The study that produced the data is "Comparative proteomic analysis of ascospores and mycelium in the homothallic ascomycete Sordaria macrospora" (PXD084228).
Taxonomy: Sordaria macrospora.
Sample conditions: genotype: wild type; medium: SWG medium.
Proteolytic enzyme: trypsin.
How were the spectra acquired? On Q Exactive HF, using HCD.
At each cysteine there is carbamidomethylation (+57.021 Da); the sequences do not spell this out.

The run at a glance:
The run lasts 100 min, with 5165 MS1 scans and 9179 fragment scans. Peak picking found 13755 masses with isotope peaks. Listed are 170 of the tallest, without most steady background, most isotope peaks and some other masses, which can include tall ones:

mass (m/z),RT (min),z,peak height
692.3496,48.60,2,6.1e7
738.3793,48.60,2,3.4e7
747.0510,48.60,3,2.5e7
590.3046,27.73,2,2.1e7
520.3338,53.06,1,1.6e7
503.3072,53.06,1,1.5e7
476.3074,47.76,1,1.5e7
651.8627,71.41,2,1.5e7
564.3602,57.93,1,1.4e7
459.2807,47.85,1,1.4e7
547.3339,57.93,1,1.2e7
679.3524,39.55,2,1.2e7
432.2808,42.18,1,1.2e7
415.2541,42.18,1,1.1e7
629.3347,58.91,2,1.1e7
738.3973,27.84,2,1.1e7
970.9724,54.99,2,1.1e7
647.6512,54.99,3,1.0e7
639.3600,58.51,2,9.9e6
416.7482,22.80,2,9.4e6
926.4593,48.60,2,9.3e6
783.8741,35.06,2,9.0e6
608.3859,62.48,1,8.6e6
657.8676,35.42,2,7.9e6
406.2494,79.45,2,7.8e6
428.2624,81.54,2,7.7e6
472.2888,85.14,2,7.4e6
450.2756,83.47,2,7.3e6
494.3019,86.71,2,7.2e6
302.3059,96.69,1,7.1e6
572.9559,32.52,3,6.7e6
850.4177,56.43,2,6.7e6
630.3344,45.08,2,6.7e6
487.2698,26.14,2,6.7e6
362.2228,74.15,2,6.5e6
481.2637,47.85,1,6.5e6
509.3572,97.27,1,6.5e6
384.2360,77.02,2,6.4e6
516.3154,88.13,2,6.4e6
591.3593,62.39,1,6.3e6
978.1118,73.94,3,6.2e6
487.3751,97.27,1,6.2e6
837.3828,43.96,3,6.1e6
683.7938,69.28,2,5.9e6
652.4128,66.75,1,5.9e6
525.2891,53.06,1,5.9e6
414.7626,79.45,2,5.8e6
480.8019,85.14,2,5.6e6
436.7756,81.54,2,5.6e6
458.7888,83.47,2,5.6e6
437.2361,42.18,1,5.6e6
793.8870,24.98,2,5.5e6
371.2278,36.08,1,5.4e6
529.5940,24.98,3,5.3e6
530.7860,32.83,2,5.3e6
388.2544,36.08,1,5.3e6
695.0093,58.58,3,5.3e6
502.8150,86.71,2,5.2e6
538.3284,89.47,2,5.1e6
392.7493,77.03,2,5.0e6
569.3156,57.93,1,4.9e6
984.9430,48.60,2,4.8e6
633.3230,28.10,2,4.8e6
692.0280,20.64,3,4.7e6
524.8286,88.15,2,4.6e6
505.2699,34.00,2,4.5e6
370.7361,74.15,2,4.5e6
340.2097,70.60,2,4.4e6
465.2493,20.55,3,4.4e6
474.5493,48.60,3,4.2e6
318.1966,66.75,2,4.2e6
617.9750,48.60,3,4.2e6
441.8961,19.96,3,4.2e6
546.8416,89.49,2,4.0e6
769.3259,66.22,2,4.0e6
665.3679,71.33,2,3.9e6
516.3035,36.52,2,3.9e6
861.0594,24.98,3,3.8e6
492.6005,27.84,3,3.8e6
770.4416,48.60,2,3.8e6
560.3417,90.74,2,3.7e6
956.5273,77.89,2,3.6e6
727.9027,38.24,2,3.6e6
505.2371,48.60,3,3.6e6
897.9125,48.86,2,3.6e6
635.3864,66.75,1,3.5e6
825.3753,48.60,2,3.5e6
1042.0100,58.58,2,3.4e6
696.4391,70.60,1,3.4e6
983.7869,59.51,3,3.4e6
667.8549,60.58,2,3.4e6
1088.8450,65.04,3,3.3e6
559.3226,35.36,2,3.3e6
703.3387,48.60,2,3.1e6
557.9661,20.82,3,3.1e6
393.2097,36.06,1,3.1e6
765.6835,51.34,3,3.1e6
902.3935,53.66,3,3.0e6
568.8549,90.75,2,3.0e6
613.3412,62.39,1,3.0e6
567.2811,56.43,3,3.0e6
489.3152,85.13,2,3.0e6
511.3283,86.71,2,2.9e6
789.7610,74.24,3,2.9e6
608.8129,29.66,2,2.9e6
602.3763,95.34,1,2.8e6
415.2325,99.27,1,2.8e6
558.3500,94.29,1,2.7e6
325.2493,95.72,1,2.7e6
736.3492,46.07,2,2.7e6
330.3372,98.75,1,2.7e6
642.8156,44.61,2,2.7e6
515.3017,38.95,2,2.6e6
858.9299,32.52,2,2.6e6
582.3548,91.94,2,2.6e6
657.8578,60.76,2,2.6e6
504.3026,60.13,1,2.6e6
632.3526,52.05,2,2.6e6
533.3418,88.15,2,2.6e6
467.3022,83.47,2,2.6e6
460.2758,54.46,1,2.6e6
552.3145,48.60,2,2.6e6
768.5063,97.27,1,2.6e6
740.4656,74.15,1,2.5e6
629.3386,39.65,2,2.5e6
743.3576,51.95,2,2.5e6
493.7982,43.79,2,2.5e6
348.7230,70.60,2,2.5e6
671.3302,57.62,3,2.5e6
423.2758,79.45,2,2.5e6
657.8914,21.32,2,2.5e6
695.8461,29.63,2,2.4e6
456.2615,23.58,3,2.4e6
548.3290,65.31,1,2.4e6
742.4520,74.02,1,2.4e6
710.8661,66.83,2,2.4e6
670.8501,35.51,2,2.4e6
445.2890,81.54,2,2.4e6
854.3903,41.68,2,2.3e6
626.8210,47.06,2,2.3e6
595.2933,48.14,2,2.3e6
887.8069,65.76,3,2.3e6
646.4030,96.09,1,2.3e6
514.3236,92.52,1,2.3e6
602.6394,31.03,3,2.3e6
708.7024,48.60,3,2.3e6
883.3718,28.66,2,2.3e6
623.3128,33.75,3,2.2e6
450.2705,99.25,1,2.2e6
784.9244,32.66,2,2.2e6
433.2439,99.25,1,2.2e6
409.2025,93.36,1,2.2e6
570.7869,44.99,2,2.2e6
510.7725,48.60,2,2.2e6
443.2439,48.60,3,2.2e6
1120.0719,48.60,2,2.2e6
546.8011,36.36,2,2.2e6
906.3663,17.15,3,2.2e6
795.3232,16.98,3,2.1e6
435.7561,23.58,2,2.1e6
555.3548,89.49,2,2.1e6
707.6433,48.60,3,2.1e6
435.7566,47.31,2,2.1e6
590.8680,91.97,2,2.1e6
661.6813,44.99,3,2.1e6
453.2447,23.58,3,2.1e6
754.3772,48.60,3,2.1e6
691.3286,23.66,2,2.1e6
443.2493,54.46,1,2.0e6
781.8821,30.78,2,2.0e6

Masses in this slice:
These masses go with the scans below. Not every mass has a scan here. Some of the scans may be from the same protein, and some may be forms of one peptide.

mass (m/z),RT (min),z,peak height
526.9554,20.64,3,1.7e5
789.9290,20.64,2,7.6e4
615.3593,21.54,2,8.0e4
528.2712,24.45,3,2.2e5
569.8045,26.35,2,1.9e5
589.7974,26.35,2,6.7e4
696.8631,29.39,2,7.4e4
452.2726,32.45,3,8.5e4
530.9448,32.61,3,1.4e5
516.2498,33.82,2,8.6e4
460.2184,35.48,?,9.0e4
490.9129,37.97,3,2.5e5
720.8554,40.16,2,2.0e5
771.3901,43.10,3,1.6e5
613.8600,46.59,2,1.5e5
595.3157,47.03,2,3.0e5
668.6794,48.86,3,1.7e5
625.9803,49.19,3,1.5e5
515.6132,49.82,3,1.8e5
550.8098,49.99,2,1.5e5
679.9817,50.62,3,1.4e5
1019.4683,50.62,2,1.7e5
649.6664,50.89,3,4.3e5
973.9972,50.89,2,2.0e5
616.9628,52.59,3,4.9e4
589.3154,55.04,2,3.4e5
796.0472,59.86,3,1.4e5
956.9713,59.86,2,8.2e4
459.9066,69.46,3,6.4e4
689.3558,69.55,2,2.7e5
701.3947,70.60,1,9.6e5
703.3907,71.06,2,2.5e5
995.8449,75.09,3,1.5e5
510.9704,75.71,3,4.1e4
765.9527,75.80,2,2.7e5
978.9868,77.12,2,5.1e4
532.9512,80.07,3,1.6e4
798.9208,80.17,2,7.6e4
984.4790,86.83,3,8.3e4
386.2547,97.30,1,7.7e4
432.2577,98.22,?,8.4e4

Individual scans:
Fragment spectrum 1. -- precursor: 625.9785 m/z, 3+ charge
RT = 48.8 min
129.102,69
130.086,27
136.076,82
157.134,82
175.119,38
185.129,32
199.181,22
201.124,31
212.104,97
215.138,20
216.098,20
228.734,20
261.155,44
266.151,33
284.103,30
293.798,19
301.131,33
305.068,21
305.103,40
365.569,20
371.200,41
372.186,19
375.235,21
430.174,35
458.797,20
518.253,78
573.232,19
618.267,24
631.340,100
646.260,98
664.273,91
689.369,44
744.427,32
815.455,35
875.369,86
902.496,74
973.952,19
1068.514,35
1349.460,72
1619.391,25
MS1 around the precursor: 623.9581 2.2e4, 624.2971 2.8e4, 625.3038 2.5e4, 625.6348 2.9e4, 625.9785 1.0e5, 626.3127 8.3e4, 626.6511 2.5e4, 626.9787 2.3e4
Peptide call: YHESFPNVSALLEQNK (0.99)
Protein: Uncharacterized protein (SMACR_03336, A0A8S8ZG01)
Annotation: 261.16 y2 +NK; 518.25 y4 +EQ; 631.34 y5 +L; 744.43 y6 +L; 815.46 y7 +A; 902.50 y8 +S; 301.13 b2 +YH; 430.17 b3 +E; 664.27 b5 +SF; 875.37 b7 +PN; 129.10 y1-H2O; 130.09 y1-NH3; 372.19 y3-NH3; 646.26 b5-H2O; 157.13 int(AL-CO); 185.13 int(AL); 212.10 int(PN); 136.08 immonium Y

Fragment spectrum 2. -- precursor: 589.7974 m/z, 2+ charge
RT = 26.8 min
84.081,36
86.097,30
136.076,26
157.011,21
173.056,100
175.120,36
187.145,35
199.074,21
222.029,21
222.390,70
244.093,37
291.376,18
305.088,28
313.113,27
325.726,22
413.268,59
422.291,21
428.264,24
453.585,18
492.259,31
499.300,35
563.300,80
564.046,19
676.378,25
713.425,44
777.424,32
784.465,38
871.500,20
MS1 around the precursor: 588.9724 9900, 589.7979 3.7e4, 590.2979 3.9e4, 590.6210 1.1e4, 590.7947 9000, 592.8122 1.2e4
Peptide call: DGASATLAGM(+15.99)IR (0.99)
Protein: Uncharacterized protein (SMACR_03336, A0A8S8ZG01)
Annotation: 175.12 y1 +R; 492.26 y4 +GM(+15.99)I; 563.30 y5 +A; 676.38 y6 +L; 777.42 y7 +T; 173.06 b2 +DG; 244.09 b3 +A; 428.26 y4-CH4SO; 499.30 y5-CH4SO; 784.47 y8-CH4SO; 871.50 y9-CH4SO; 313.11 b4-H2O; 86.10 immonium L/I

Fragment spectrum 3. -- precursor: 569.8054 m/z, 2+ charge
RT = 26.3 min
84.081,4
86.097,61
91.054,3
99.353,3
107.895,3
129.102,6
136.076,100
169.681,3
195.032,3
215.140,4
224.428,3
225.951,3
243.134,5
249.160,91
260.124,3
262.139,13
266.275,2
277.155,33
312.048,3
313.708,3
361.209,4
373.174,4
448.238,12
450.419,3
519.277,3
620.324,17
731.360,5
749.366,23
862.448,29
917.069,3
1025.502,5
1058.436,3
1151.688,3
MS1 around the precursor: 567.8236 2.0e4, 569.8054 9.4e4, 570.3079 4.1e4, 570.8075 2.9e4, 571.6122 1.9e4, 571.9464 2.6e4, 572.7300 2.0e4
Peptide call: LYIETASVDK (0.99)
Protein: Uncharacterized protein (SMACR_03336, A0A8S8ZG01)
Annotation: 262.14 y2 +DK; 361.21 y3 +V; 448.24 y4 +S; 749.37 y7 +ETA; 862.45 y8 +I; 1025.50 y9 +Y; 277.16 b2 +LY; 519.28 b4 +IE; 620.32 b5 +T; 129.10 y1-H2O; 731.36 y7-H2O; 249.16 a2; 215.14 int(IE-CO); 243.13 int(IE); 260.12 int(TAS); 84.08 immonium K-NH3; 86.10 immonium L/I; 136.08 immonium Y

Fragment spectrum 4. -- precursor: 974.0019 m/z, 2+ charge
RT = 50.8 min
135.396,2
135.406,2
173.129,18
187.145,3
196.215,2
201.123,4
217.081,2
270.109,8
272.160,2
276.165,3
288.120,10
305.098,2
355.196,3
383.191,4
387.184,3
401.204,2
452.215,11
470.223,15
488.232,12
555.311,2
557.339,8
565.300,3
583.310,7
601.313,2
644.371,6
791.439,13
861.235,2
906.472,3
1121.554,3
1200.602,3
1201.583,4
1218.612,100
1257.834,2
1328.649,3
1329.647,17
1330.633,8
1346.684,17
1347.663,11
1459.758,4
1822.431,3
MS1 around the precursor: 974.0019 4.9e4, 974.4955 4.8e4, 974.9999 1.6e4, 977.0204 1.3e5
Peptide call: SIADTIQPSQDFSPAITR (0.99)
Protein: Uncharacterized protein (SMACR_03336, A0A8S8ZG01)
Annotation: 276.17 y2 +TR; 557.34 y5 +PAI; 644.37 y6 +S; 791.44 y7 +F; 906.47 y8 +D; 1121.55 y10 +SQ; 1218.61 y11 +P; 1346.68 y12 +Q; 1459.76 y13 +I; 201.12 b2 +SI; 272.16 b3 +A; 387.18 b4 +D; 488.23 b5 +T; 601.31 b6 +I; 1200.60 y11-H2O; 1201.58 y11-NH3; 1328.65 y12-H2O; 1329.65 y12-NH3; 470.22 b5-H2O; 583.31 b6-H2O; 173.13 a2; 217.08 int(DT); 270.11 int(ADT-H2O); 288.12 int(ADT); 401.20 int(IADT)

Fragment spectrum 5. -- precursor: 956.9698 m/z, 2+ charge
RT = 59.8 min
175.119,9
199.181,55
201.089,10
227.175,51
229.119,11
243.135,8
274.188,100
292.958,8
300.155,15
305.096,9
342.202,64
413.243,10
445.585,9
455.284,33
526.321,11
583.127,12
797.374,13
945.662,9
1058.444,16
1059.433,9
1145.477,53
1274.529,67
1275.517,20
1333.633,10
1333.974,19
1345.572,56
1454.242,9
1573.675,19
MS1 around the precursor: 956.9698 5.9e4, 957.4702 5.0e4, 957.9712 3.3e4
Peptide call: LLLDLAESCTSSYADVR (0.99)
Protein: Uncharacterized protein (SMACR_03336, A0A8S8ZG01)
Annotation: 175.12 y1 +R; 274.19 y2 +V; 797.37 y7; 1058.44 y9 +CT; 1145.48 y10 +S; 1274.53 y11 +E; 1345.57 y12 +A; 1573.68 y14 +DL; 227.18 b2 +LL; 455.28 b4 +LD; 199.18 a2; 229.12 int(LD); 300.16 int(DLA); 342.20 int(LLD)

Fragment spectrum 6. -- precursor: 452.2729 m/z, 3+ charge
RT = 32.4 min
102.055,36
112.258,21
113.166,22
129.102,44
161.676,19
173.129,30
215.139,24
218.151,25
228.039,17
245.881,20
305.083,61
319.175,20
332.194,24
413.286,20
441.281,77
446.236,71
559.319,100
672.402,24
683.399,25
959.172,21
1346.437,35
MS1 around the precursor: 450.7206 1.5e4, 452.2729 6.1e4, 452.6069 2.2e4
Peptide call: KAALGLELINNAK (0.99)
Protein: Uncharacterized protein (SMACR_03336, A0A8S8ZG01)
Annotation: 218.15 y2 +AK; 332.19 y3 +N; 446.24 y4 +N; 559.32 y5 +I; 672.40 y6 +L; 441.28 b5; 683.40 b7 +LE; 129.10 y1-H2O; 413.29 a5; 102.06 immonium E

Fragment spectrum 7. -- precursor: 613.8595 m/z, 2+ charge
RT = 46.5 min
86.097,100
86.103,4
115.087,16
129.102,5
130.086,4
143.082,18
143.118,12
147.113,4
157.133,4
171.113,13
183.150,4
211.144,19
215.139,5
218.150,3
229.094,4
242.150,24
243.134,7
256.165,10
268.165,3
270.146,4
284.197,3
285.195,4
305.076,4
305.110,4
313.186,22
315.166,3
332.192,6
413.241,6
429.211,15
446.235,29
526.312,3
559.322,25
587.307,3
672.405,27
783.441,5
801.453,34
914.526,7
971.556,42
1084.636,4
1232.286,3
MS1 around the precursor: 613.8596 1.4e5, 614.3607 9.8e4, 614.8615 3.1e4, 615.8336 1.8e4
Against scan 6, this peptide measures about 128.09 Da lighter. The peaks in common include that scan's y2, y3, y4, y5 and y6. Shifted by that mass: that scan's b5 to 313.19 (b4 here).
Peptide call: AALGLELINNAK (0.99)
Protein: Uncharacterized protein (SMACR_03336, A0A8S8ZG01)
Annotation: 147.11 y1 +K; 218.15 y2 +A; 332.19 y3 +N; 446.24 y4 +N; 559.32 y5 +I; 672.41 y6 +L; 801.45 y7 +E; 914.53 y8 +L; 971.56 y9 +G; 1084.64 y10 +L; 143.08 b2 +AA; 256.17 b3 +L; 313.19 b4 +G; 129.10 y1-H2O; 130.09 y1-NH3; 315.17 y3-NH3; 429.21 y4-NH3; 783.44 y7-H2O; 115.09 a2; 285.20 a4; 143.12 int(LG-CO); 171.11 int(LG); 215.14 int(LE-CO); 229.09 int(NN); 242.15 int(ALG); 243.13 int(LE); 284.20 int(LGL); 413.24 int(LGLE); 86.10 immonium L/I

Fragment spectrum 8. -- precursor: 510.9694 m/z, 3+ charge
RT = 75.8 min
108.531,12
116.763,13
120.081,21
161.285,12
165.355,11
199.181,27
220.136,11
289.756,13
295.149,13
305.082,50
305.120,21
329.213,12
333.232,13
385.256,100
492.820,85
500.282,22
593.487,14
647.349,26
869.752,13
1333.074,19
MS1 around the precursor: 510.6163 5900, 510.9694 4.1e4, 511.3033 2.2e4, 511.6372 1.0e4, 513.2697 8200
Peptide call: LLISGVSTLFDPIR (0.60)
Protein: Uncharacterized protein (SMACR_03336, A0A8S8ZG01), if the peptide is right
Annotation: 385.26 y3 +PIR; 500.28 y4 +D; 647.35 y5 +F; 199.18 a2; 120.08 immonium F

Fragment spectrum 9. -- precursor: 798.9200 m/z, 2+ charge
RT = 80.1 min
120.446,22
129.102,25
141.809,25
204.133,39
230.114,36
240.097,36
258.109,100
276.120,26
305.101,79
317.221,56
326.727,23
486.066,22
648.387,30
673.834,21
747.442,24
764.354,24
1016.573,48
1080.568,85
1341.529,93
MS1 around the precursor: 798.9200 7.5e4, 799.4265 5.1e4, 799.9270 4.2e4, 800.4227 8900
Peptide call: SSTAGLGEFVM(+15.99)ALLGK (0.90)
Protein: Uncharacterized protein (SMACR_03336, A0A8S8ZG01)
Annotation: 204.13 y2 +GK; 317.22 y3 +L; 648.39 y6 +M(+15.99)AL; 747.44 y7 +V; 1080.57 y10 +GEF; 276.12 b3 +SST; 129.10 y1-H2O; 1016.57 y10-CH4SO; 258.11 b3-H2O; 230.11 int(TAG)

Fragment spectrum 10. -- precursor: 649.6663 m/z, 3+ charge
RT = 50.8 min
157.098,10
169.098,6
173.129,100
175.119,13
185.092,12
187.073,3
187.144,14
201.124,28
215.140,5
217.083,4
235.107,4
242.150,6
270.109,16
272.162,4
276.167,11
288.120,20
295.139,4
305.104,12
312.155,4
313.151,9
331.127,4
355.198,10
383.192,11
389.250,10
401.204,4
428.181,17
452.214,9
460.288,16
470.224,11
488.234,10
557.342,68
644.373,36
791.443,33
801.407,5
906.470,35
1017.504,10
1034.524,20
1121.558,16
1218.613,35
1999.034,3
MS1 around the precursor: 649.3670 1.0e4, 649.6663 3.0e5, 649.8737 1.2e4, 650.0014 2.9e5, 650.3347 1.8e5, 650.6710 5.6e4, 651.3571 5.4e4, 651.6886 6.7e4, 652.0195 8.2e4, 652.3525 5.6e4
The same neutral mass as scan 4, in a different charge state and at about the same time. The peaks in common include scan 4's b5, y2, y5, y6, y7, y8, y10 and y11.
Peptide call: SIADTIQPSQDFSPAITR (0.99)
Protein: Uncharacterized protein (SMACR_03336, A0A8S8ZG01)
Annotation: 175.12 y1 +R; 276.17 y2 +T; 389.25 y3 +I; 460.29 y4 +A; 557.34 y5 +P; 644.37 y6 +S; 791.44 y7 +F; 906.47 y8 +D; 1034.52 y9 +Q; 1121.56 y10 +S; 1218.61 y11 +P; 201.12 b2 +SI; 272.16 b3 +A; 488.23 b5 +DT; 1017.50 y9-NH3; 470.22 b5-H2O; 173.13 a2; 157.10 int(PS-CO); 169.10 int(PA); 185.09 int(PS); 187.07 int(AD); 187.14 int(TI-CO); 215.14 int(TI); 217.08 int(DT); 235.11 int(FS); 242.15 int(IQ); 270.11 int(ADT-H2O); 288.12 int(ADT); 295.14 int(QPS-H2O); 313.15 int(QPS); 331.13 int(SQD); 401.20 int(IADT); 428.18 int(PSQD)

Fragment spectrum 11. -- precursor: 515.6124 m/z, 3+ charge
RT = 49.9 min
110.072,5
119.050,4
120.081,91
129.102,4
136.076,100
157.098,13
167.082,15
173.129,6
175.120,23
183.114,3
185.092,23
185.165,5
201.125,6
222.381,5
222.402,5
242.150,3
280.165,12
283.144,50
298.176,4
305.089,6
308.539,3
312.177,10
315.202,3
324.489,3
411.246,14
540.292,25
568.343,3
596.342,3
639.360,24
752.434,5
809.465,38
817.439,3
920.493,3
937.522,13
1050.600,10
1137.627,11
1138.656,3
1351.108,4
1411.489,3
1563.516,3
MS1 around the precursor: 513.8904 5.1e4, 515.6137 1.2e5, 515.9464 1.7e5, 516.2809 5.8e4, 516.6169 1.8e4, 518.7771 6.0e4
Peptide call: FYPSLQGLVEVHR (0.99)
Protein: Uncharacterized protein (SMACR_03336, A0A8S8ZG01)
Annotation: 175.12 y1 +R; 312.18 y2 +H; 411.25 y3 +V; 540.29 y4 +E; 639.36 y5 +V; 752.43 y6 +L; 809.47 y7 +G; 937.52 y8 +Q; 1050.60 y9 +L; 1137.63 y10 +S; 920.49 y8-NH3; 283.14 a2; 157.10 int(PS-CO); 167.08 int(PS-H2O); 173.13 int(SL-CO); 183.11 int(SL-H2O); 185.09 int(PS); 201.13 int(SL); 242.15 int(LQ); 280.17 int(PSL-H2O); 298.18 int(PSL); 596.34 int(PSLQGL); 110.07 immonium H; 120.08 immonium F; 136.08 immonium Y

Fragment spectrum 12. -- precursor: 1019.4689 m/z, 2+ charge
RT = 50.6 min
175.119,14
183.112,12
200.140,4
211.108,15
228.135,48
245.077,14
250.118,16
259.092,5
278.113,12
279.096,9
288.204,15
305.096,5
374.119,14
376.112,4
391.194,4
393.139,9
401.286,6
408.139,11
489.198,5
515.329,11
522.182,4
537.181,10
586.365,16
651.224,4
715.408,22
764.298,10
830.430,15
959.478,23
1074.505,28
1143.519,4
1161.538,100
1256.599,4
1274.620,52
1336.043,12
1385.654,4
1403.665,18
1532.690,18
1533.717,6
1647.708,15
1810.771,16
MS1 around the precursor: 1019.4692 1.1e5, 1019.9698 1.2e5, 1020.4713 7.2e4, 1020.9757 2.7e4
Peptide call: INYDEELSDEDEANILR (0.99)
Protein: Uncharacterized protein (SMACR_03336, A0A8S8ZG01)
Annotation: 175.12 y1 +R; 288.20 y2 +L; 401.29 y3 +I; 515.33 y4 +N; 586.37 y5 +A; 715.41 y6 +E; 830.43 y7 +D; 959.48 y8 +E; 1074.51 y9 +D; 1161.54 y10 +S; 1274.62 y11 +L; 1403.67 y12 +E; 1532.69 y13 +E; 1647.71 y14 +D; 1810.77 y15 +Y; 228.14 b2 +IN; 391.19 b3 +Y; 764.30 b6 +DEE; 1143.52 y10-H2O; 1256.60 y11-H2O; 1385.65 y12-H2O; 211.11 b2-NH3; 489.20 b4-NH3; 200.14 a2; 245.08 int(DE); 250.12 int(NY-CO); 259.09 int(EE); 278.11 int(NY); 279.10 int(YD); 374.12 int(DEE); 393.14 int(NYD); 408.14 int(YDE); 522.18 int(NYDE); 537.18 int(YDEE)

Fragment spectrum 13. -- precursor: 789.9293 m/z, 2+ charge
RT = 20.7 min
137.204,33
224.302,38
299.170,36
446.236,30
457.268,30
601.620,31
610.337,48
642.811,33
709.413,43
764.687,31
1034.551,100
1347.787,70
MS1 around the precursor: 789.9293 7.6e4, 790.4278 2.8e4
Peptide call: LANFVSTHVVHQAR (0.90)
Protein: Uncharacterized protein (SMACR_03336, A0A8S8ZG01)
Annotation: 610.34 y5; 709.41 y6 +V; 1034.55 y9 +STH; 299.17 b3 +LAN; 446.24 b4 +F

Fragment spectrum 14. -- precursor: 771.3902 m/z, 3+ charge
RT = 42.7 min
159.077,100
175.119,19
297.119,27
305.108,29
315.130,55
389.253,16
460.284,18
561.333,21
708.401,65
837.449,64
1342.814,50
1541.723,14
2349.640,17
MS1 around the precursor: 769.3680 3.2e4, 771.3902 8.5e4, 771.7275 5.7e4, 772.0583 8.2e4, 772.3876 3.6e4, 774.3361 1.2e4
Peptide call: SASSIGIRPYEANEEFTATIR (0.90)
Protein: Uncharacterized protein (SMACR_03336, A0A8S8ZG01)
Annotation: 175.12 y1 +R; 389.25 y3 +TI; 460.28 y4 +A; 561.33 y5 +T; 708.40 y6 +F; 837.45 y7 +E; 159.08 b2 +SA; 315.13 b4-H2O

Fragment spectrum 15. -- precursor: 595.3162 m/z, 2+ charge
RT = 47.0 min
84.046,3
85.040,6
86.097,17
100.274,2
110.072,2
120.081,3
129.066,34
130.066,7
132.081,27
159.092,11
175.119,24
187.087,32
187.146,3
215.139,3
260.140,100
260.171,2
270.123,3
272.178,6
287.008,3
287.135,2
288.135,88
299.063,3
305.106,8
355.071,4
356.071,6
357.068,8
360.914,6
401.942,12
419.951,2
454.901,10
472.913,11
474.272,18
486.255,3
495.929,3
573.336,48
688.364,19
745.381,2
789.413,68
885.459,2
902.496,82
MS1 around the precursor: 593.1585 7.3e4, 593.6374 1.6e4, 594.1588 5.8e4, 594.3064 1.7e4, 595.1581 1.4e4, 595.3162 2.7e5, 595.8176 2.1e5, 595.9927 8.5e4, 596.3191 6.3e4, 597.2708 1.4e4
Peptide call: TWITDVGIER (0.99)
Protein: Uncharacterized protein (SMACR_03336, A0A8S8ZG01)
Annotation: 175.12 y1 +R; 474.27 y4 +GIE; 573.34 y5 +V; 688.36 y6 +D; 789.41 y7 +T; 902.50 y8 +I; 288.14 b2 +TW; 287.14 y2-NH3; 270.12 b2-H2O; 260.14 a2; 187.15 int(IT-CO); 215.14 int(IT); 84.05 immonium E-H2O; 86.10 immonium L/I; 159.09 immonium W

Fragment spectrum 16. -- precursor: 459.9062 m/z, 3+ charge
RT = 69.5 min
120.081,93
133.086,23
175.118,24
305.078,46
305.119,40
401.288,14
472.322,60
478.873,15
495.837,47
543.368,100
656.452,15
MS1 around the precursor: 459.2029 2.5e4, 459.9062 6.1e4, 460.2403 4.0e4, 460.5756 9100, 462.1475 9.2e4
Peptide call: SGEDDAFIAALIR (0.90)
Protein: Uncharacterized protein (SMACR_03336, A0A8S8ZG01)
Annotation: 175.12 y1 +R; 401.29 y3 +LI; 472.32 y4 +A; 543.37 y5 +A; 656.45 y6 +I; 120.08 immonium F

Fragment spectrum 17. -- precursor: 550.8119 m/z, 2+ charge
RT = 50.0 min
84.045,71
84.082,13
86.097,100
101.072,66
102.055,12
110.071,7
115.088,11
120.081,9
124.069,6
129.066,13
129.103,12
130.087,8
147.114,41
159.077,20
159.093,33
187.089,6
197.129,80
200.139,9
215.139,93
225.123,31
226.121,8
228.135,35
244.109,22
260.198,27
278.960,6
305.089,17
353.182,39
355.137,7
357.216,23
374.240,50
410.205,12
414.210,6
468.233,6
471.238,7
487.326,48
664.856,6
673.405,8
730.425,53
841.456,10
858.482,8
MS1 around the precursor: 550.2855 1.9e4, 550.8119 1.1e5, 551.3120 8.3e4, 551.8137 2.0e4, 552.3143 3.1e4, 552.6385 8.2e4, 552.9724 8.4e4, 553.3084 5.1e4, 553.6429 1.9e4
Peptide call: ELQGWLNLK (0.99)
Protein: Uncharacterized protein (SMACR_03336, A0A8S8ZG01)
Annotation: 147.11 y1 +K; 260.20 y2 +L; 374.24 y3 +N; 487.33 y4 +L; 673.41 y5 +W; 730.43 y6 +G; 858.48 y7 +Q; 129.10 y1-H2O; 130.09 y1-NH3; 357.22 y3-NH3; 841.46 y7-NH3; 225.12 b2-H2O; 353.18 b3-H2O; 410.21 b4-H2O; 102.06 a1; 215.14 a2; 200.14 int(LN-CO); 228.14 int(LN); 244.11 int(GW); 471.24 int(GWLN); 84.05 immonium E-H2O; 84.08 immonium K-NH3; 86.10 immonium L/I; 101.07 immonium Q; 159.09 immonium W

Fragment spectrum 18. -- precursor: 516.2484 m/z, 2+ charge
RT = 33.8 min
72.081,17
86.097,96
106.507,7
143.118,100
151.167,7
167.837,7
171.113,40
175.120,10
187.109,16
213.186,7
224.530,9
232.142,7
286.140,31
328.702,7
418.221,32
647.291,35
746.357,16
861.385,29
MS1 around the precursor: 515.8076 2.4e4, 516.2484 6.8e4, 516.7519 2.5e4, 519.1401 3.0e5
Peptide call: GLDVNDWGR (0.99)
Protein: Uncharacterized protein (SMACR_03336, A0A8S8ZG01)
Annotation: 175.12 y1 +R; 232.14 y2 +G; 418.22 y3 +W; 647.29 y5 +ND; 746.36 y6 +V; 861.39 y7 +D; 171.11 b2 +GL; 286.14 b3 +D; 143.12 a2; 72.08 immonium V; 86.10 immonium L/I

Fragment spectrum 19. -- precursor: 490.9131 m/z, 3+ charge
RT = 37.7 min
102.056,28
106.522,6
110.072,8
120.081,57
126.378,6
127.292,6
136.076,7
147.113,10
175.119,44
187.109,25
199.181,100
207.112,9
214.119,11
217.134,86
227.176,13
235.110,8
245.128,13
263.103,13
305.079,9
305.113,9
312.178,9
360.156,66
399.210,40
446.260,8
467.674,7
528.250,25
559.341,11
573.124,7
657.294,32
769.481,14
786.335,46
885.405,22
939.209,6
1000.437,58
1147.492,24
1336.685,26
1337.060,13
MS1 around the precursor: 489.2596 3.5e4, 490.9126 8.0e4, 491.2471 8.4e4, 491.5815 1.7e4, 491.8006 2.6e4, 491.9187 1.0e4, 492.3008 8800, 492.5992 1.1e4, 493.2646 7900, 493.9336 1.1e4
Peptide call: LLPFDVEEESHR (0.99)
Protein: Uncharacterized protein (SMACR_03336, A0A8S8ZG01)
Annotation: 175.12 y1 +R; 312.18 y2 +H; 399.21 y3 +S; 528.25 y4 +E; 657.29 y5 +E; 786.34 y6 +E; 885.41 y7 +V; 1000.44 y8 +D; 1147.49 y9 +F; 227.18 b2 +LL; 199.18 a2; 217.13 int(PF-CO); 245.13 int(PF); 263.10 int(FD); 360.16 int(PFD); 102.06 immonium E; 110.07 immonium H; 120.08 immonium F

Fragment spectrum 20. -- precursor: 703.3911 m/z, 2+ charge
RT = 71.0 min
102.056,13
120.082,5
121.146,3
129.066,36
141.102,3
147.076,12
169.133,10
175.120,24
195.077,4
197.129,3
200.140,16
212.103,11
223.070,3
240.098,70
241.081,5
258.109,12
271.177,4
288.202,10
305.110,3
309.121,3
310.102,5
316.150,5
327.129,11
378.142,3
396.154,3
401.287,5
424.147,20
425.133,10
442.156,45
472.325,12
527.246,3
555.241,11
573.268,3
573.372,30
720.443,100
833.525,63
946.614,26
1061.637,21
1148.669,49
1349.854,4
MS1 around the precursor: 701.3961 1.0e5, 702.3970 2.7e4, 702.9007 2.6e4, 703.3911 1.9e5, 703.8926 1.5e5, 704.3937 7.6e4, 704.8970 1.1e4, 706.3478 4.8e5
Peptide call: EQSDLIFTAILR (0.99)
Protein: Uncharacterized protein (SMACR_03336, A0A8S8ZG01)
Annotation: 175.12 y1 +R; 288.20 y2 +L; 401.29 y3 +I; 472.33 y4 +A; 573.37 y5 +T; 720.44 y6 +F; 833.53 y7 +I; 946.61 y8 +L; 1061.64 y9 +D; 1148.67 y10 +S; 258.11 b2 +EQ; 271.18 y2-NH3; 240.10 b2-H2O; 241.08 b2-NH3; 327.13 b3-H2O; 442.16 b4-H2O; 555.24 b5-H2O; 102.06 a1; 316.15 int(SDL); 120.08 immonium F

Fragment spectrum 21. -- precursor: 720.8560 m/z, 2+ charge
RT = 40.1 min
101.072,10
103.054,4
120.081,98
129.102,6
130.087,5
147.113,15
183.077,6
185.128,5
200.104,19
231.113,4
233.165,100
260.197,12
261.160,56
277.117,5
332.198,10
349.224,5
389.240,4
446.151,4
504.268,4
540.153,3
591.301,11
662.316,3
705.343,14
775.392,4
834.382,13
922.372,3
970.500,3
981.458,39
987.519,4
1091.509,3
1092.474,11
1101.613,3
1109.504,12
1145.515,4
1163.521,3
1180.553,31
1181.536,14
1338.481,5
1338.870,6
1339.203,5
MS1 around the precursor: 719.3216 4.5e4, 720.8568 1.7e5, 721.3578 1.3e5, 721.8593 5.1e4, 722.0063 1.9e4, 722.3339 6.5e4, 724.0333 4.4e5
Peptide call: FLAQFENSDEIK (0.99)
Protein: Uncharacterized protein (SMACR_03336, A0A8S8ZG01)
Annotation: 147.11 y1 +K; 260.20 y2 +I; 389.24 y3 +E; 504.27 y4 +D; 591.30 y5 +S; 705.34 y6 +N; 834.38 y7 +E; 981.46 y8 +F; 1109.50 y9 +Q; 1180.55 y10 +A; 261.16 b2 +FL; 332.20 b3 +A; 129.10 y1-H2O; 130.09 y1-NH3; 1091.51 y9-H2O; 1092.47 y9-NH3; 233.17 a2; 185.13 int(LA); 200.10 int(AQ); 277.12 int(FE); 446.15 int(ENSD); 101.07 immonium Q; 120.08 immonium F

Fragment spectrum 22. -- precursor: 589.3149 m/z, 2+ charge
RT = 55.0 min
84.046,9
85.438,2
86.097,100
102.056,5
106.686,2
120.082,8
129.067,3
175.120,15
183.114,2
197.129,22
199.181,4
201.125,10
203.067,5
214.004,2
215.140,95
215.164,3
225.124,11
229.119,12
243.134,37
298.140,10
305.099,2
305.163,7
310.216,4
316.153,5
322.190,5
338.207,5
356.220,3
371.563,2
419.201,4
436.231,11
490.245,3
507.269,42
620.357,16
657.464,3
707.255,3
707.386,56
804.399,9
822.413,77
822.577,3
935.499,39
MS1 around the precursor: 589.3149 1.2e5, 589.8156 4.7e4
Peptide call: ELIDSLANFR (0.99)
Protein: Uncharacterized protein (SMACR_03336, A0A8S8ZG01)
Annotation: 175.12 y1 +R; 322.19 y2 +F; 436.23 y3 +N; 507.27 y4 +A; 620.36 y5 +L; 707.39 y6 +S; 822.41 y7 +D; 935.50 y8 +I; 243.13 b2 +EL; 356.22 b3 +I; 305.16 y2-NH3; 419.20 y3-NH3; 490.25 y4-NH3; 804.40 y7-H2O; 225.12 b2-H2O; 338.21 b3-H2O; 102.06 a1; 215.14 a2; 183.11 int(SL-H2O); 201.13 int(SL); 203.07 int(DS); 229.12 int(ID); 298.14 int(IDS-H2O); 316.15 int(IDS); 84.05 immonium E-H2O; 86.10 immonium L/I; 120.08 immonium F

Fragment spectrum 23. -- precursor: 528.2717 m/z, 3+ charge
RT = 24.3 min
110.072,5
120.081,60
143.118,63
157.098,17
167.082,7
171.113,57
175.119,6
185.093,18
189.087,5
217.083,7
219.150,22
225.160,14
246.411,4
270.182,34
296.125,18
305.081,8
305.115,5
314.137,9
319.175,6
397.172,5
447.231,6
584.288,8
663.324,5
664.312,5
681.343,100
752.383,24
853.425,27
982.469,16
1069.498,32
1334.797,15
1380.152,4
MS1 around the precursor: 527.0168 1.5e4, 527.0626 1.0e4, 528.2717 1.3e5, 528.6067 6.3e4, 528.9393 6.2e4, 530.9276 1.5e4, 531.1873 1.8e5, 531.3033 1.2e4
Peptide call: GLVFPSETAPHQGSR (0.99)
Protein: Uncharacterized protein (SMACR_03336, A0A8S8ZG01)
Annotation: 175.12 y1 +R; 319.18 y3 +GS; 447.23 y4 +Q; 584.29 y5 +H; 681.34 y6 +P; 752.38 y7 +A; 853.43 y8 +T; 982.47 y9 +E; 1069.50 y10 +S; 171.11 b2 +GL; 270.18 b3 +V; 663.32 y6-H2O; 664.31 y6-NH3; 143.12 a2; 157.10 int(PS-CO); 167.08 int(PS-H2O); 185.09 int(PS); 189.09 int(SE-CO); 217.08 int(SE); 296.13 int(PSE-H2O); 314.14 int(PSE); 110.07 immonium H; 120.08 immonium F

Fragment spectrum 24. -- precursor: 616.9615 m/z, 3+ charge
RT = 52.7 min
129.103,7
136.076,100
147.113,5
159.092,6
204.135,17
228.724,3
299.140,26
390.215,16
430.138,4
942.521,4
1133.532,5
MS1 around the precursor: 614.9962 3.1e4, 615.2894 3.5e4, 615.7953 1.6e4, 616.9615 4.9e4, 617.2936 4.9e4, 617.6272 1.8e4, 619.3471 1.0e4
Peptide call: YYVDNDHPGWLVWGK (0.90)
Protein: Uncharacterized protein (SMACR_03336, A0A8S8ZG01)
Annotation: 147.11 y1 +K; 204.14 y2 +G; 390.22 y3 +W; 942.52 y8; 129.10 y1-H2O; 299.14 a2; 136.08 immonium Y; 159.09 immonium W

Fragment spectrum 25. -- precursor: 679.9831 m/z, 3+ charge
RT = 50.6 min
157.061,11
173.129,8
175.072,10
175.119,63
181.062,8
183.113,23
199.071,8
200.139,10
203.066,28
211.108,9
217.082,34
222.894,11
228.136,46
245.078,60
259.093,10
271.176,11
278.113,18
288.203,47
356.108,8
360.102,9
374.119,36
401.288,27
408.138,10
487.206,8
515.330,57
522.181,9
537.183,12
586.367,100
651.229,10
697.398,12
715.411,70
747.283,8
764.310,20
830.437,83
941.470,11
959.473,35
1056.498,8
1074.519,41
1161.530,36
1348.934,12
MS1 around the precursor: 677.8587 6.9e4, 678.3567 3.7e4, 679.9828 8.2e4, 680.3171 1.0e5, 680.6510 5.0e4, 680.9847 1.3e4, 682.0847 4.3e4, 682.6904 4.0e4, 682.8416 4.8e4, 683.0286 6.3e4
The same neutral mass as scan 12, in a different charge state and at about the same time. Shared peaks include that scan's y2, y3, y4, y5, y6, y7, y8 and y10.
Peptide call: INYDEELSDEDEANILR (0.99)
Protein: Uncharacterized protein (SMACR_03336, A0A8S8ZG01)
Annotation: 175.12 y1 +R; 288.20 y2 +L; 401.29 y3 +I; 515.33 y4 +N; 586.37 y5 +A; 715.41 y6 +E; 830.44 y7 +D; 959.47 y8 +E; 1161.53 y10 +SD; 228.14 b2 +IN; 764.31 b6; 271.18 y2-NH3; 697.40 y6-H2O; 941.47 y8-H2O; 1056.50 y9-H2O; 211.11 b2-NH3; 747.28 b6-NH3; 200.14 a2; 175.07 int(SD-CO); 203.07 int(SD); 217.08 int(DE-CO); 245.08 int(DE); 259.09 int(EE); 278.11 int(NY); 356.11 int(DEE-H2O); 360.10 int(DED); 374.12 int(DEE); 408.14 int(YDE); 487.21 int(DEEL); 522.18 int(NYDE); 537.18 int(YDEE)

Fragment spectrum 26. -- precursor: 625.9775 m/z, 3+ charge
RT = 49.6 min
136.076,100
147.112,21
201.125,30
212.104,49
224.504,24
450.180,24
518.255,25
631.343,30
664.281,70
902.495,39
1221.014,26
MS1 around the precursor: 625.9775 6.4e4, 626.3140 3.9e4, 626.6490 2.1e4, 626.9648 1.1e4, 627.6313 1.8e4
The same precursor as scan 1. Shared peaks include scan 1's b5, y4, y5 and y8.
Peptide call: YHESFPNVSALLEQNK (0.90)
Protein: Uncharacterized protein (SMACR_03336, A0A8S8ZG01)
Annotation: 147.11 y1 +K; 518.26 y4 +EQN; 631.34 y5 +L; 902.50 y8 +SAL; 664.28 b5; 212.10 int(PN); 136.08 immonium Y

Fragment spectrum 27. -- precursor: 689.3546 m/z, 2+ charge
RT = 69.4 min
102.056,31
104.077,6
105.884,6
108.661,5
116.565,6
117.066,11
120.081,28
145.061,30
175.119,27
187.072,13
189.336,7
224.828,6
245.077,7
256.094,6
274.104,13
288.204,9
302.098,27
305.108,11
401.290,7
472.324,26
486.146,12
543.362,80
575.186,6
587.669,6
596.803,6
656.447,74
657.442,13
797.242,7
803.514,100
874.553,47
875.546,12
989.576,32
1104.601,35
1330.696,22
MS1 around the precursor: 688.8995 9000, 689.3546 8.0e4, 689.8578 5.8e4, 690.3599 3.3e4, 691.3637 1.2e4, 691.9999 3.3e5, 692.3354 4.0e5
The same neutral mass as scan 16, in a different charge state and at about the same time. Recurring here: that scan's y1, y3, y4, y5 and y6.
Peptide call: SGEDDAFIAALIR (0.99)
Protein: Uncharacterized protein (SMACR_03336, A0A8S8ZG01)
Annotation: 175.12 y1 +R; 288.20 y2 +I; 401.29 y3 +L; 472.32 y4 +A; 543.36 y5 +A; 656.45 y6 +I; 803.51 y7 +F; 874.55 y8 +A; 989.58 y9 +D; 1104.60 y10 +D; 145.06 b2 +SG; 274.10 b3 +E; 256.09 b3-H2O; 486.15 b5-H2O; 117.07 a2; 187.07 int(GE); 245.08 int(ED); 302.10 int(GED); 102.06 immonium E; 120.08 immonium F

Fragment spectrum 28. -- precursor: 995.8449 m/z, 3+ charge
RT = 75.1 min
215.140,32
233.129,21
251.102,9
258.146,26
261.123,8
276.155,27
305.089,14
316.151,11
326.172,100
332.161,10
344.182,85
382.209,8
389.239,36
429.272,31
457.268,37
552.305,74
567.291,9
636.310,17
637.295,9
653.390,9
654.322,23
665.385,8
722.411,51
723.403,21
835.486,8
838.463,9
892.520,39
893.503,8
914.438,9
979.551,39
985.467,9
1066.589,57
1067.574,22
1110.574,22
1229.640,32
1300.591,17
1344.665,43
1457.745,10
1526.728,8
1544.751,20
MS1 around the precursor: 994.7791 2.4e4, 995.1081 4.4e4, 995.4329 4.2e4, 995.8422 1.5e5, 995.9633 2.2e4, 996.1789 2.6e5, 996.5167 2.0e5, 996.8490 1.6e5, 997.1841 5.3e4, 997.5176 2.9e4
Peptide call: LTEIPVGQANSPYASLDYSSGLGIYLEK (0.99)
Protein: Uncharacterized protein (SMACR_03336, A0A8S8ZG01)
Annotation: 276.16 y2 +EK; 389.24 y3 +L; 552.31 y4 +Y; 665.39 y5 +I; 722.41 y6 +G; 835.49 y7 +L; 892.52 y8 +G; 979.55 y9 +S; 1066.59 y10 +S; 1229.64 y11 +Y; 1344.67 y12 +D; 1457.75 y13 +L; 215.14 b2 +LT; 344.18 b3 +E; 457.27 b4 +I; 653.39 b6 +PV; 838.46 b8 +GQ; 1110.57 b11 +ANS; 258.15 y2-H2O; 326.17 b3-H2O; 429.27 a4; 233.13 int(PY-CO); 251.10 int(YS); 261.12 int(PY); 316.15 int(SLD); 332.16 int(PYA); 382.21 int(PVGQ); 567.29 int(PVGQAN)

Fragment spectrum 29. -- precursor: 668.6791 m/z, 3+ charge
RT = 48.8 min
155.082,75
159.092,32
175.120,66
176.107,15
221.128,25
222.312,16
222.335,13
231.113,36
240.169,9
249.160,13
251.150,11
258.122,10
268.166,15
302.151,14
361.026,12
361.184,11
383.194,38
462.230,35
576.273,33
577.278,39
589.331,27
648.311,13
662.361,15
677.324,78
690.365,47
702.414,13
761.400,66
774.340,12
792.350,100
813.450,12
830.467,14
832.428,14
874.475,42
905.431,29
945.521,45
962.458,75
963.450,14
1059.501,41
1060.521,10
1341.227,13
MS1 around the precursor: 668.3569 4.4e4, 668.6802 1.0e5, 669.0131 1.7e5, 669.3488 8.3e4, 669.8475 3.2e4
Peptide call: LYYHLALAPGLDTNTADR (0.99)
Protein: Uncharacterized protein (SMACR_03336, A0A8S8ZG01)
Annotation: 175.12 y1 +R; 361.18 y3 +AD; 462.23 y4 +T; 576.27 y5 +N; 677.32 y6 +T; 792.35 y7 +D; 905.43 y8 +L; 962.46 y9 +G; 1059.50 y10 +P; 577.28 b4; 690.37 b5 +L; 761.40 b6 +A; 874.48 b7 +L; 945.52 b8 +A; 774.34 y7-H2O; 249.16 a2; 155.08 int(PG); 251.15 int(HL); 268.17 int(PGL); 383.19 int(PGLD)

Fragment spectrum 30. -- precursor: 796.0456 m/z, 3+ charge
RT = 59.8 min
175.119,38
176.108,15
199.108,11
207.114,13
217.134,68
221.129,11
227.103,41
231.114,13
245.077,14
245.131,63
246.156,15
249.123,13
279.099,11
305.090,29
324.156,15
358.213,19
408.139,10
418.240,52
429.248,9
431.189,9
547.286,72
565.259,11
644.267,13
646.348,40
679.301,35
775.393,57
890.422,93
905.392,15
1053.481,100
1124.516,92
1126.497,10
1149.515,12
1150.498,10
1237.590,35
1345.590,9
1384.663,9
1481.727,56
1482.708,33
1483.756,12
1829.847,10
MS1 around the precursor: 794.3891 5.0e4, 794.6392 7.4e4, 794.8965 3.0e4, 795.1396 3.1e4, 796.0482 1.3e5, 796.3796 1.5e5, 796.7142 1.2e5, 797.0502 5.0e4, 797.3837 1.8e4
Peptide call: FTASSANPEPFLAYDEVETAAR (0.99)
Protein: Uncharacterized protein (SMACR_03336, A0A8S8ZG01)
Annotation: 175.12 y1 +R; 246.16 y2 +A; 418.24 y4 +TA; 547.29 y5 +E; 646.35 y6 +V; 775.39 y7 +E; 890.42 y8 +D; 1053.48 y9 +Y; 1124.52 y10 +A; 1237.59 y11 +L; 1384.66 y12 +F; 1481.73 y13 +P; 249.12 b2 +FT; 565.26 b6; 679.30 b7 +N; 905.39 b9 +PE; 1149.52 b11 +PF; 231.11 b2-H2O; 221.13 a2; 199.11 int(PE-CO); 227.10 int(PE); 245.08 int(DE); 279.10 int(YD); 324.16 int(PEP); 358.21 int(PFL); 408.14 int(YDE); 429.25 int(PFLA)

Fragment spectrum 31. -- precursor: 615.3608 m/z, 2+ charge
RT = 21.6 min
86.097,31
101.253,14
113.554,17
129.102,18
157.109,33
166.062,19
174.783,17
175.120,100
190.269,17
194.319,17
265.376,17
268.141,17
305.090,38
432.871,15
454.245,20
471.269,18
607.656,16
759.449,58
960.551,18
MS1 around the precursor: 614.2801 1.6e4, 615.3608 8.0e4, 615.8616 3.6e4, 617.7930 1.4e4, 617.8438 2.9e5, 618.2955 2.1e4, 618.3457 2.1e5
Peptide call: RLFLTQPAQR (0.60)
Protein: Uncharacterized protein (SMACR_03336, A0A8S8ZG01), if the peptide is right
Annotation: 175.12 y1 +R; 471.27 y4 +PAQ; 759.45 b6; 157.11 y1-H2O; 454.25 y4-NH3; 86.10 immonium L/I

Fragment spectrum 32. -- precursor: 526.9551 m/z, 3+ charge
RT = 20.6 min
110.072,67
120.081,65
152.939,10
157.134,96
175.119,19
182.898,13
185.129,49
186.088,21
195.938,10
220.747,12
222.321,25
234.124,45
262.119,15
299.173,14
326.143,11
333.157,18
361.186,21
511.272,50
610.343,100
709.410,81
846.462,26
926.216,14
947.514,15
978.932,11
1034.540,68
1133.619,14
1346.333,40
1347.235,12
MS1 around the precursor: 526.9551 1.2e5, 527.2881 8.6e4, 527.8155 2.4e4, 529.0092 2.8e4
The same neutral mass as scan 13, at another charge and at about the same time. Recurring here: that scan's b3, y5, y6 and y9.
Peptide call: LANFVSTHVVHQAR (0.99)
Protein: Uncharacterized protein (SMACR_03336, A0A8S8ZG01)
Annotation: 175.12 y1 +R; 511.27 y4 +HQA; 610.34 y5 +V; 709.41 y6 +V; 846.46 y7 +H; 947.51 y8 +T; 1034.54 y9 +S; 1133.62 y10 +V; 185.13 b2 +LA; 299.17 b3 +N; 157.13 a2; 186.09 int(AN); 234.12 int(NF-CO); 262.12 int(NF); 326.14 int(STH); 333.16 int(ANF); 361.19 int(NFV); 110.07 immonium H; 120.08 immonium F

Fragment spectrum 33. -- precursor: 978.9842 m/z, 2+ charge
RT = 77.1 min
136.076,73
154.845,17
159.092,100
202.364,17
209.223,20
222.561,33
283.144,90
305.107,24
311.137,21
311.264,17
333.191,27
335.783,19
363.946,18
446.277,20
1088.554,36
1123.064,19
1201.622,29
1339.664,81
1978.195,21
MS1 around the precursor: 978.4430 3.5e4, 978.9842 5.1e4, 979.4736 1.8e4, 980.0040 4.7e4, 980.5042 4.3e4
Peptide call: YFTSEQLEDLEGVLWK (0.90)
Protein: Uncharacterized protein (SMACR_03336, A0A8S8ZG01)
Annotation: 333.19 y2 +WK; 446.28 y3 +L; 1088.55 y9; 1201.62 y10 +L; 311.14 b2 +YF; 283.14 a2; 136.08 immonium Y; 159.09 immonium W

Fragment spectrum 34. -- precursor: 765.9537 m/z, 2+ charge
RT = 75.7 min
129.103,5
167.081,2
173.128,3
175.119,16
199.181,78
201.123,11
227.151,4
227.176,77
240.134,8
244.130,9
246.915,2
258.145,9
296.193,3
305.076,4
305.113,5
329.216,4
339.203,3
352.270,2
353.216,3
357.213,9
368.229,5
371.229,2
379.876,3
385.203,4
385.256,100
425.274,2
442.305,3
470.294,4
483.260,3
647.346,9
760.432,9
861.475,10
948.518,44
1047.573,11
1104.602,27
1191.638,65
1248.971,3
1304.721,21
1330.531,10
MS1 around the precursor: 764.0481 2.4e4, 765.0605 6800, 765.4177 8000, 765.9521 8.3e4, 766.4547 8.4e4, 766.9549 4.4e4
Peptide call: LLISGVSTLFDPIR (0.99)
Protein: Uncharacterized protein (SMACR_03336, A0A8S8ZG01)
Annotation: 175.12 y1 +R; 385.26 y3 +PI; 647.35 y5 +FD; 760.43 y6 +L; 861.48 y7 +T; 948.52 y8 +S; 1047.57 y9 +V; 1104.60 y10 +G; 1191.64 y11 +S; 1304.72 y12 +I; 227.18 b2 +LL; 368.23 y3-NH3; 483.26 y4-NH3; 199.18 a2; 173.13 int(IS-CO); 201.12 int(IS); 240.13 int(ISG-H2O); 244.13 int(SGV); 258.15 int(ISG); 357.21 int(ISGV); 371.23 int(LISG)

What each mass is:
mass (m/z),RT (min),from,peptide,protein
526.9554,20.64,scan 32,LANFVSTHVVHQAR,Uncharacterized protein (A0A8S8ZG01)
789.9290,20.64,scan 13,LANFVSTHVVHQAR,Uncharacterized protein (A0A8S8ZG01)
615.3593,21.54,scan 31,RLFLTQPAQR (uncertain),"Uncharacterized protein (A0A8S8ZG01), if the peptide is right"
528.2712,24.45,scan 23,GLVFPSETAPHQGSR,Uncharacterized protein (A0A8S8ZG01)
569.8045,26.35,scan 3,LYIETASVDK,Uncharacterized protein (A0A8S8ZG01)
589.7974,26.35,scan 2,DGASATLAGM(+15.99)IR,Uncharacterized protein (A0A8S8ZG01)
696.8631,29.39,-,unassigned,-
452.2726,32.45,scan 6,KAALGLELINNAK,Uncharacterized protein (A0A8S8ZG01)
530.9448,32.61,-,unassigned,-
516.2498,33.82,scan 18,GLDVNDWGR,Uncharacterized protein (A0A8S8ZG01)
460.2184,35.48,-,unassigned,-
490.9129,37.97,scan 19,LLPFDVEEESHR,Uncharacterized protein (A0A8S8ZG01)
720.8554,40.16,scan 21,FLAQFENSDEIK,Uncharacterized protein (A0A8S8ZG01)
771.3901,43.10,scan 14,SASSIGIRPYEANEEFTATIR,Uncharacterized protein (A0A8S8ZG01)
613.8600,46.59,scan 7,AALGLELINNAK,Uncharacterized protein (A0A8S8ZG01)
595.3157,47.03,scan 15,TWITDVGIER,Uncharacterized protein (A0A8S8ZG01)
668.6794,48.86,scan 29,LYYHLALAPGLDTNTADR,Uncharacterized protein (A0A8S8ZG01)
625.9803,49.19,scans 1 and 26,YHESFPNVSALLEQNK,Uncharacterized protein (A0A8S8ZG01)
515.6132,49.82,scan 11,FYPSLQGLVEVHR,Uncharacterized protein (A0A8S8ZG01)
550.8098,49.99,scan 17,ELQGWLNLK,Uncharacterized protein (A0A8S8ZG01)
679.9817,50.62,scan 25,INYDEELSDEDEANILR,Uncharacterized protein (A0A8S8ZG01)
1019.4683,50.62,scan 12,INYDEELSDEDEANILR,Uncharacterized protein (A0A8S8ZG01)
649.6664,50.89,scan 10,SIADTIQPSQDFSPAITR,Uncharacterized protein (A0A8S8ZG01)
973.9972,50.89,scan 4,SIADTIQPSQDFSPAITR,Uncharacterized protein (A0A8S8ZG01)
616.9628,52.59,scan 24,YYVDNDHPGWLVWGK,Uncharacterized protein (A0A8S8ZG01)
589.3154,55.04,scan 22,ELIDSLANFR,Uncharacterized protein (A0A8S8ZG01)
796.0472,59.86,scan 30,FTASSANPEPFLAYDEVETAAR,Uncharacterized protein (A0A8S8ZG01)
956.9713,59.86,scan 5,LLLDLAESCTSSYADVR,Uncharacterized protein (A0A8S8ZG01)
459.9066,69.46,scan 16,SGEDDAFIAALIR,Uncharacterized protein (A0A8S8ZG01)
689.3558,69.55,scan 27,SGEDDAFIAALIR,Uncharacterized protein (A0A8S8ZG01)
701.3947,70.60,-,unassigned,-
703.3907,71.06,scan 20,EQSDLIFTAILR,Uncharacterized protein (A0A8S8ZG01)
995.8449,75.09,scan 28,LTEIPVGQANSPYASLDYSSGLGIYLEK,Uncharacterized protein (A0A8S8ZG01)
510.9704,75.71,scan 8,LLISGVSTLFDPIR (uncertain),"Uncharacterized protein (A0A8S8ZG01), if the peptide is right"
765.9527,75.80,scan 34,LLISGVSTLFDPIR,Uncharacterized protein (A0A8S8ZG01)
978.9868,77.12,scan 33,YFTSEQLEDLEGVLWK,Uncharacterized protein (A0A8S8ZG01)
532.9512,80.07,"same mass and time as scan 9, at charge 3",SSTAGLGEFVM(+15.99)ALLGK,Uncharacterized protein (A0A8S8ZG01)
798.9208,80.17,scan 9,SSTAGLGEFVM(+15.99)ALLGK,Uncharacterized protein (A0A8S8ZG01)
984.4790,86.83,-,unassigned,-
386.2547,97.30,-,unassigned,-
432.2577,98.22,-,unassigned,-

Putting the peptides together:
- Scans 1, 2, 3, 4, 5, 6, 7, 9, 10, 11, 12, 13, 14, 15, 16, 17, 18, 19, 20, 21, 22, 23, 24, 25, 26, 27, 28, 29, 30, 32, 33 and 34: 27 peptides of Uncharacterized protein (SMACR_03336, A0A8S8ZG01). These scans cover residues 66-77, 107-115, 129-146, 180-194, 313-352, 494-506, 602-634, 684-697, 827-835, 904-917, 1015-1024, 1085-1101, 1171-1180, 1210-1227, 1243-1255, 1353-1379, 1381-1402, 1544-1553, 1619-1655, 1743-1755, 1809-1820 and 1935-1950 of its 1954 residues. Scans 8 and 31 may belong here too.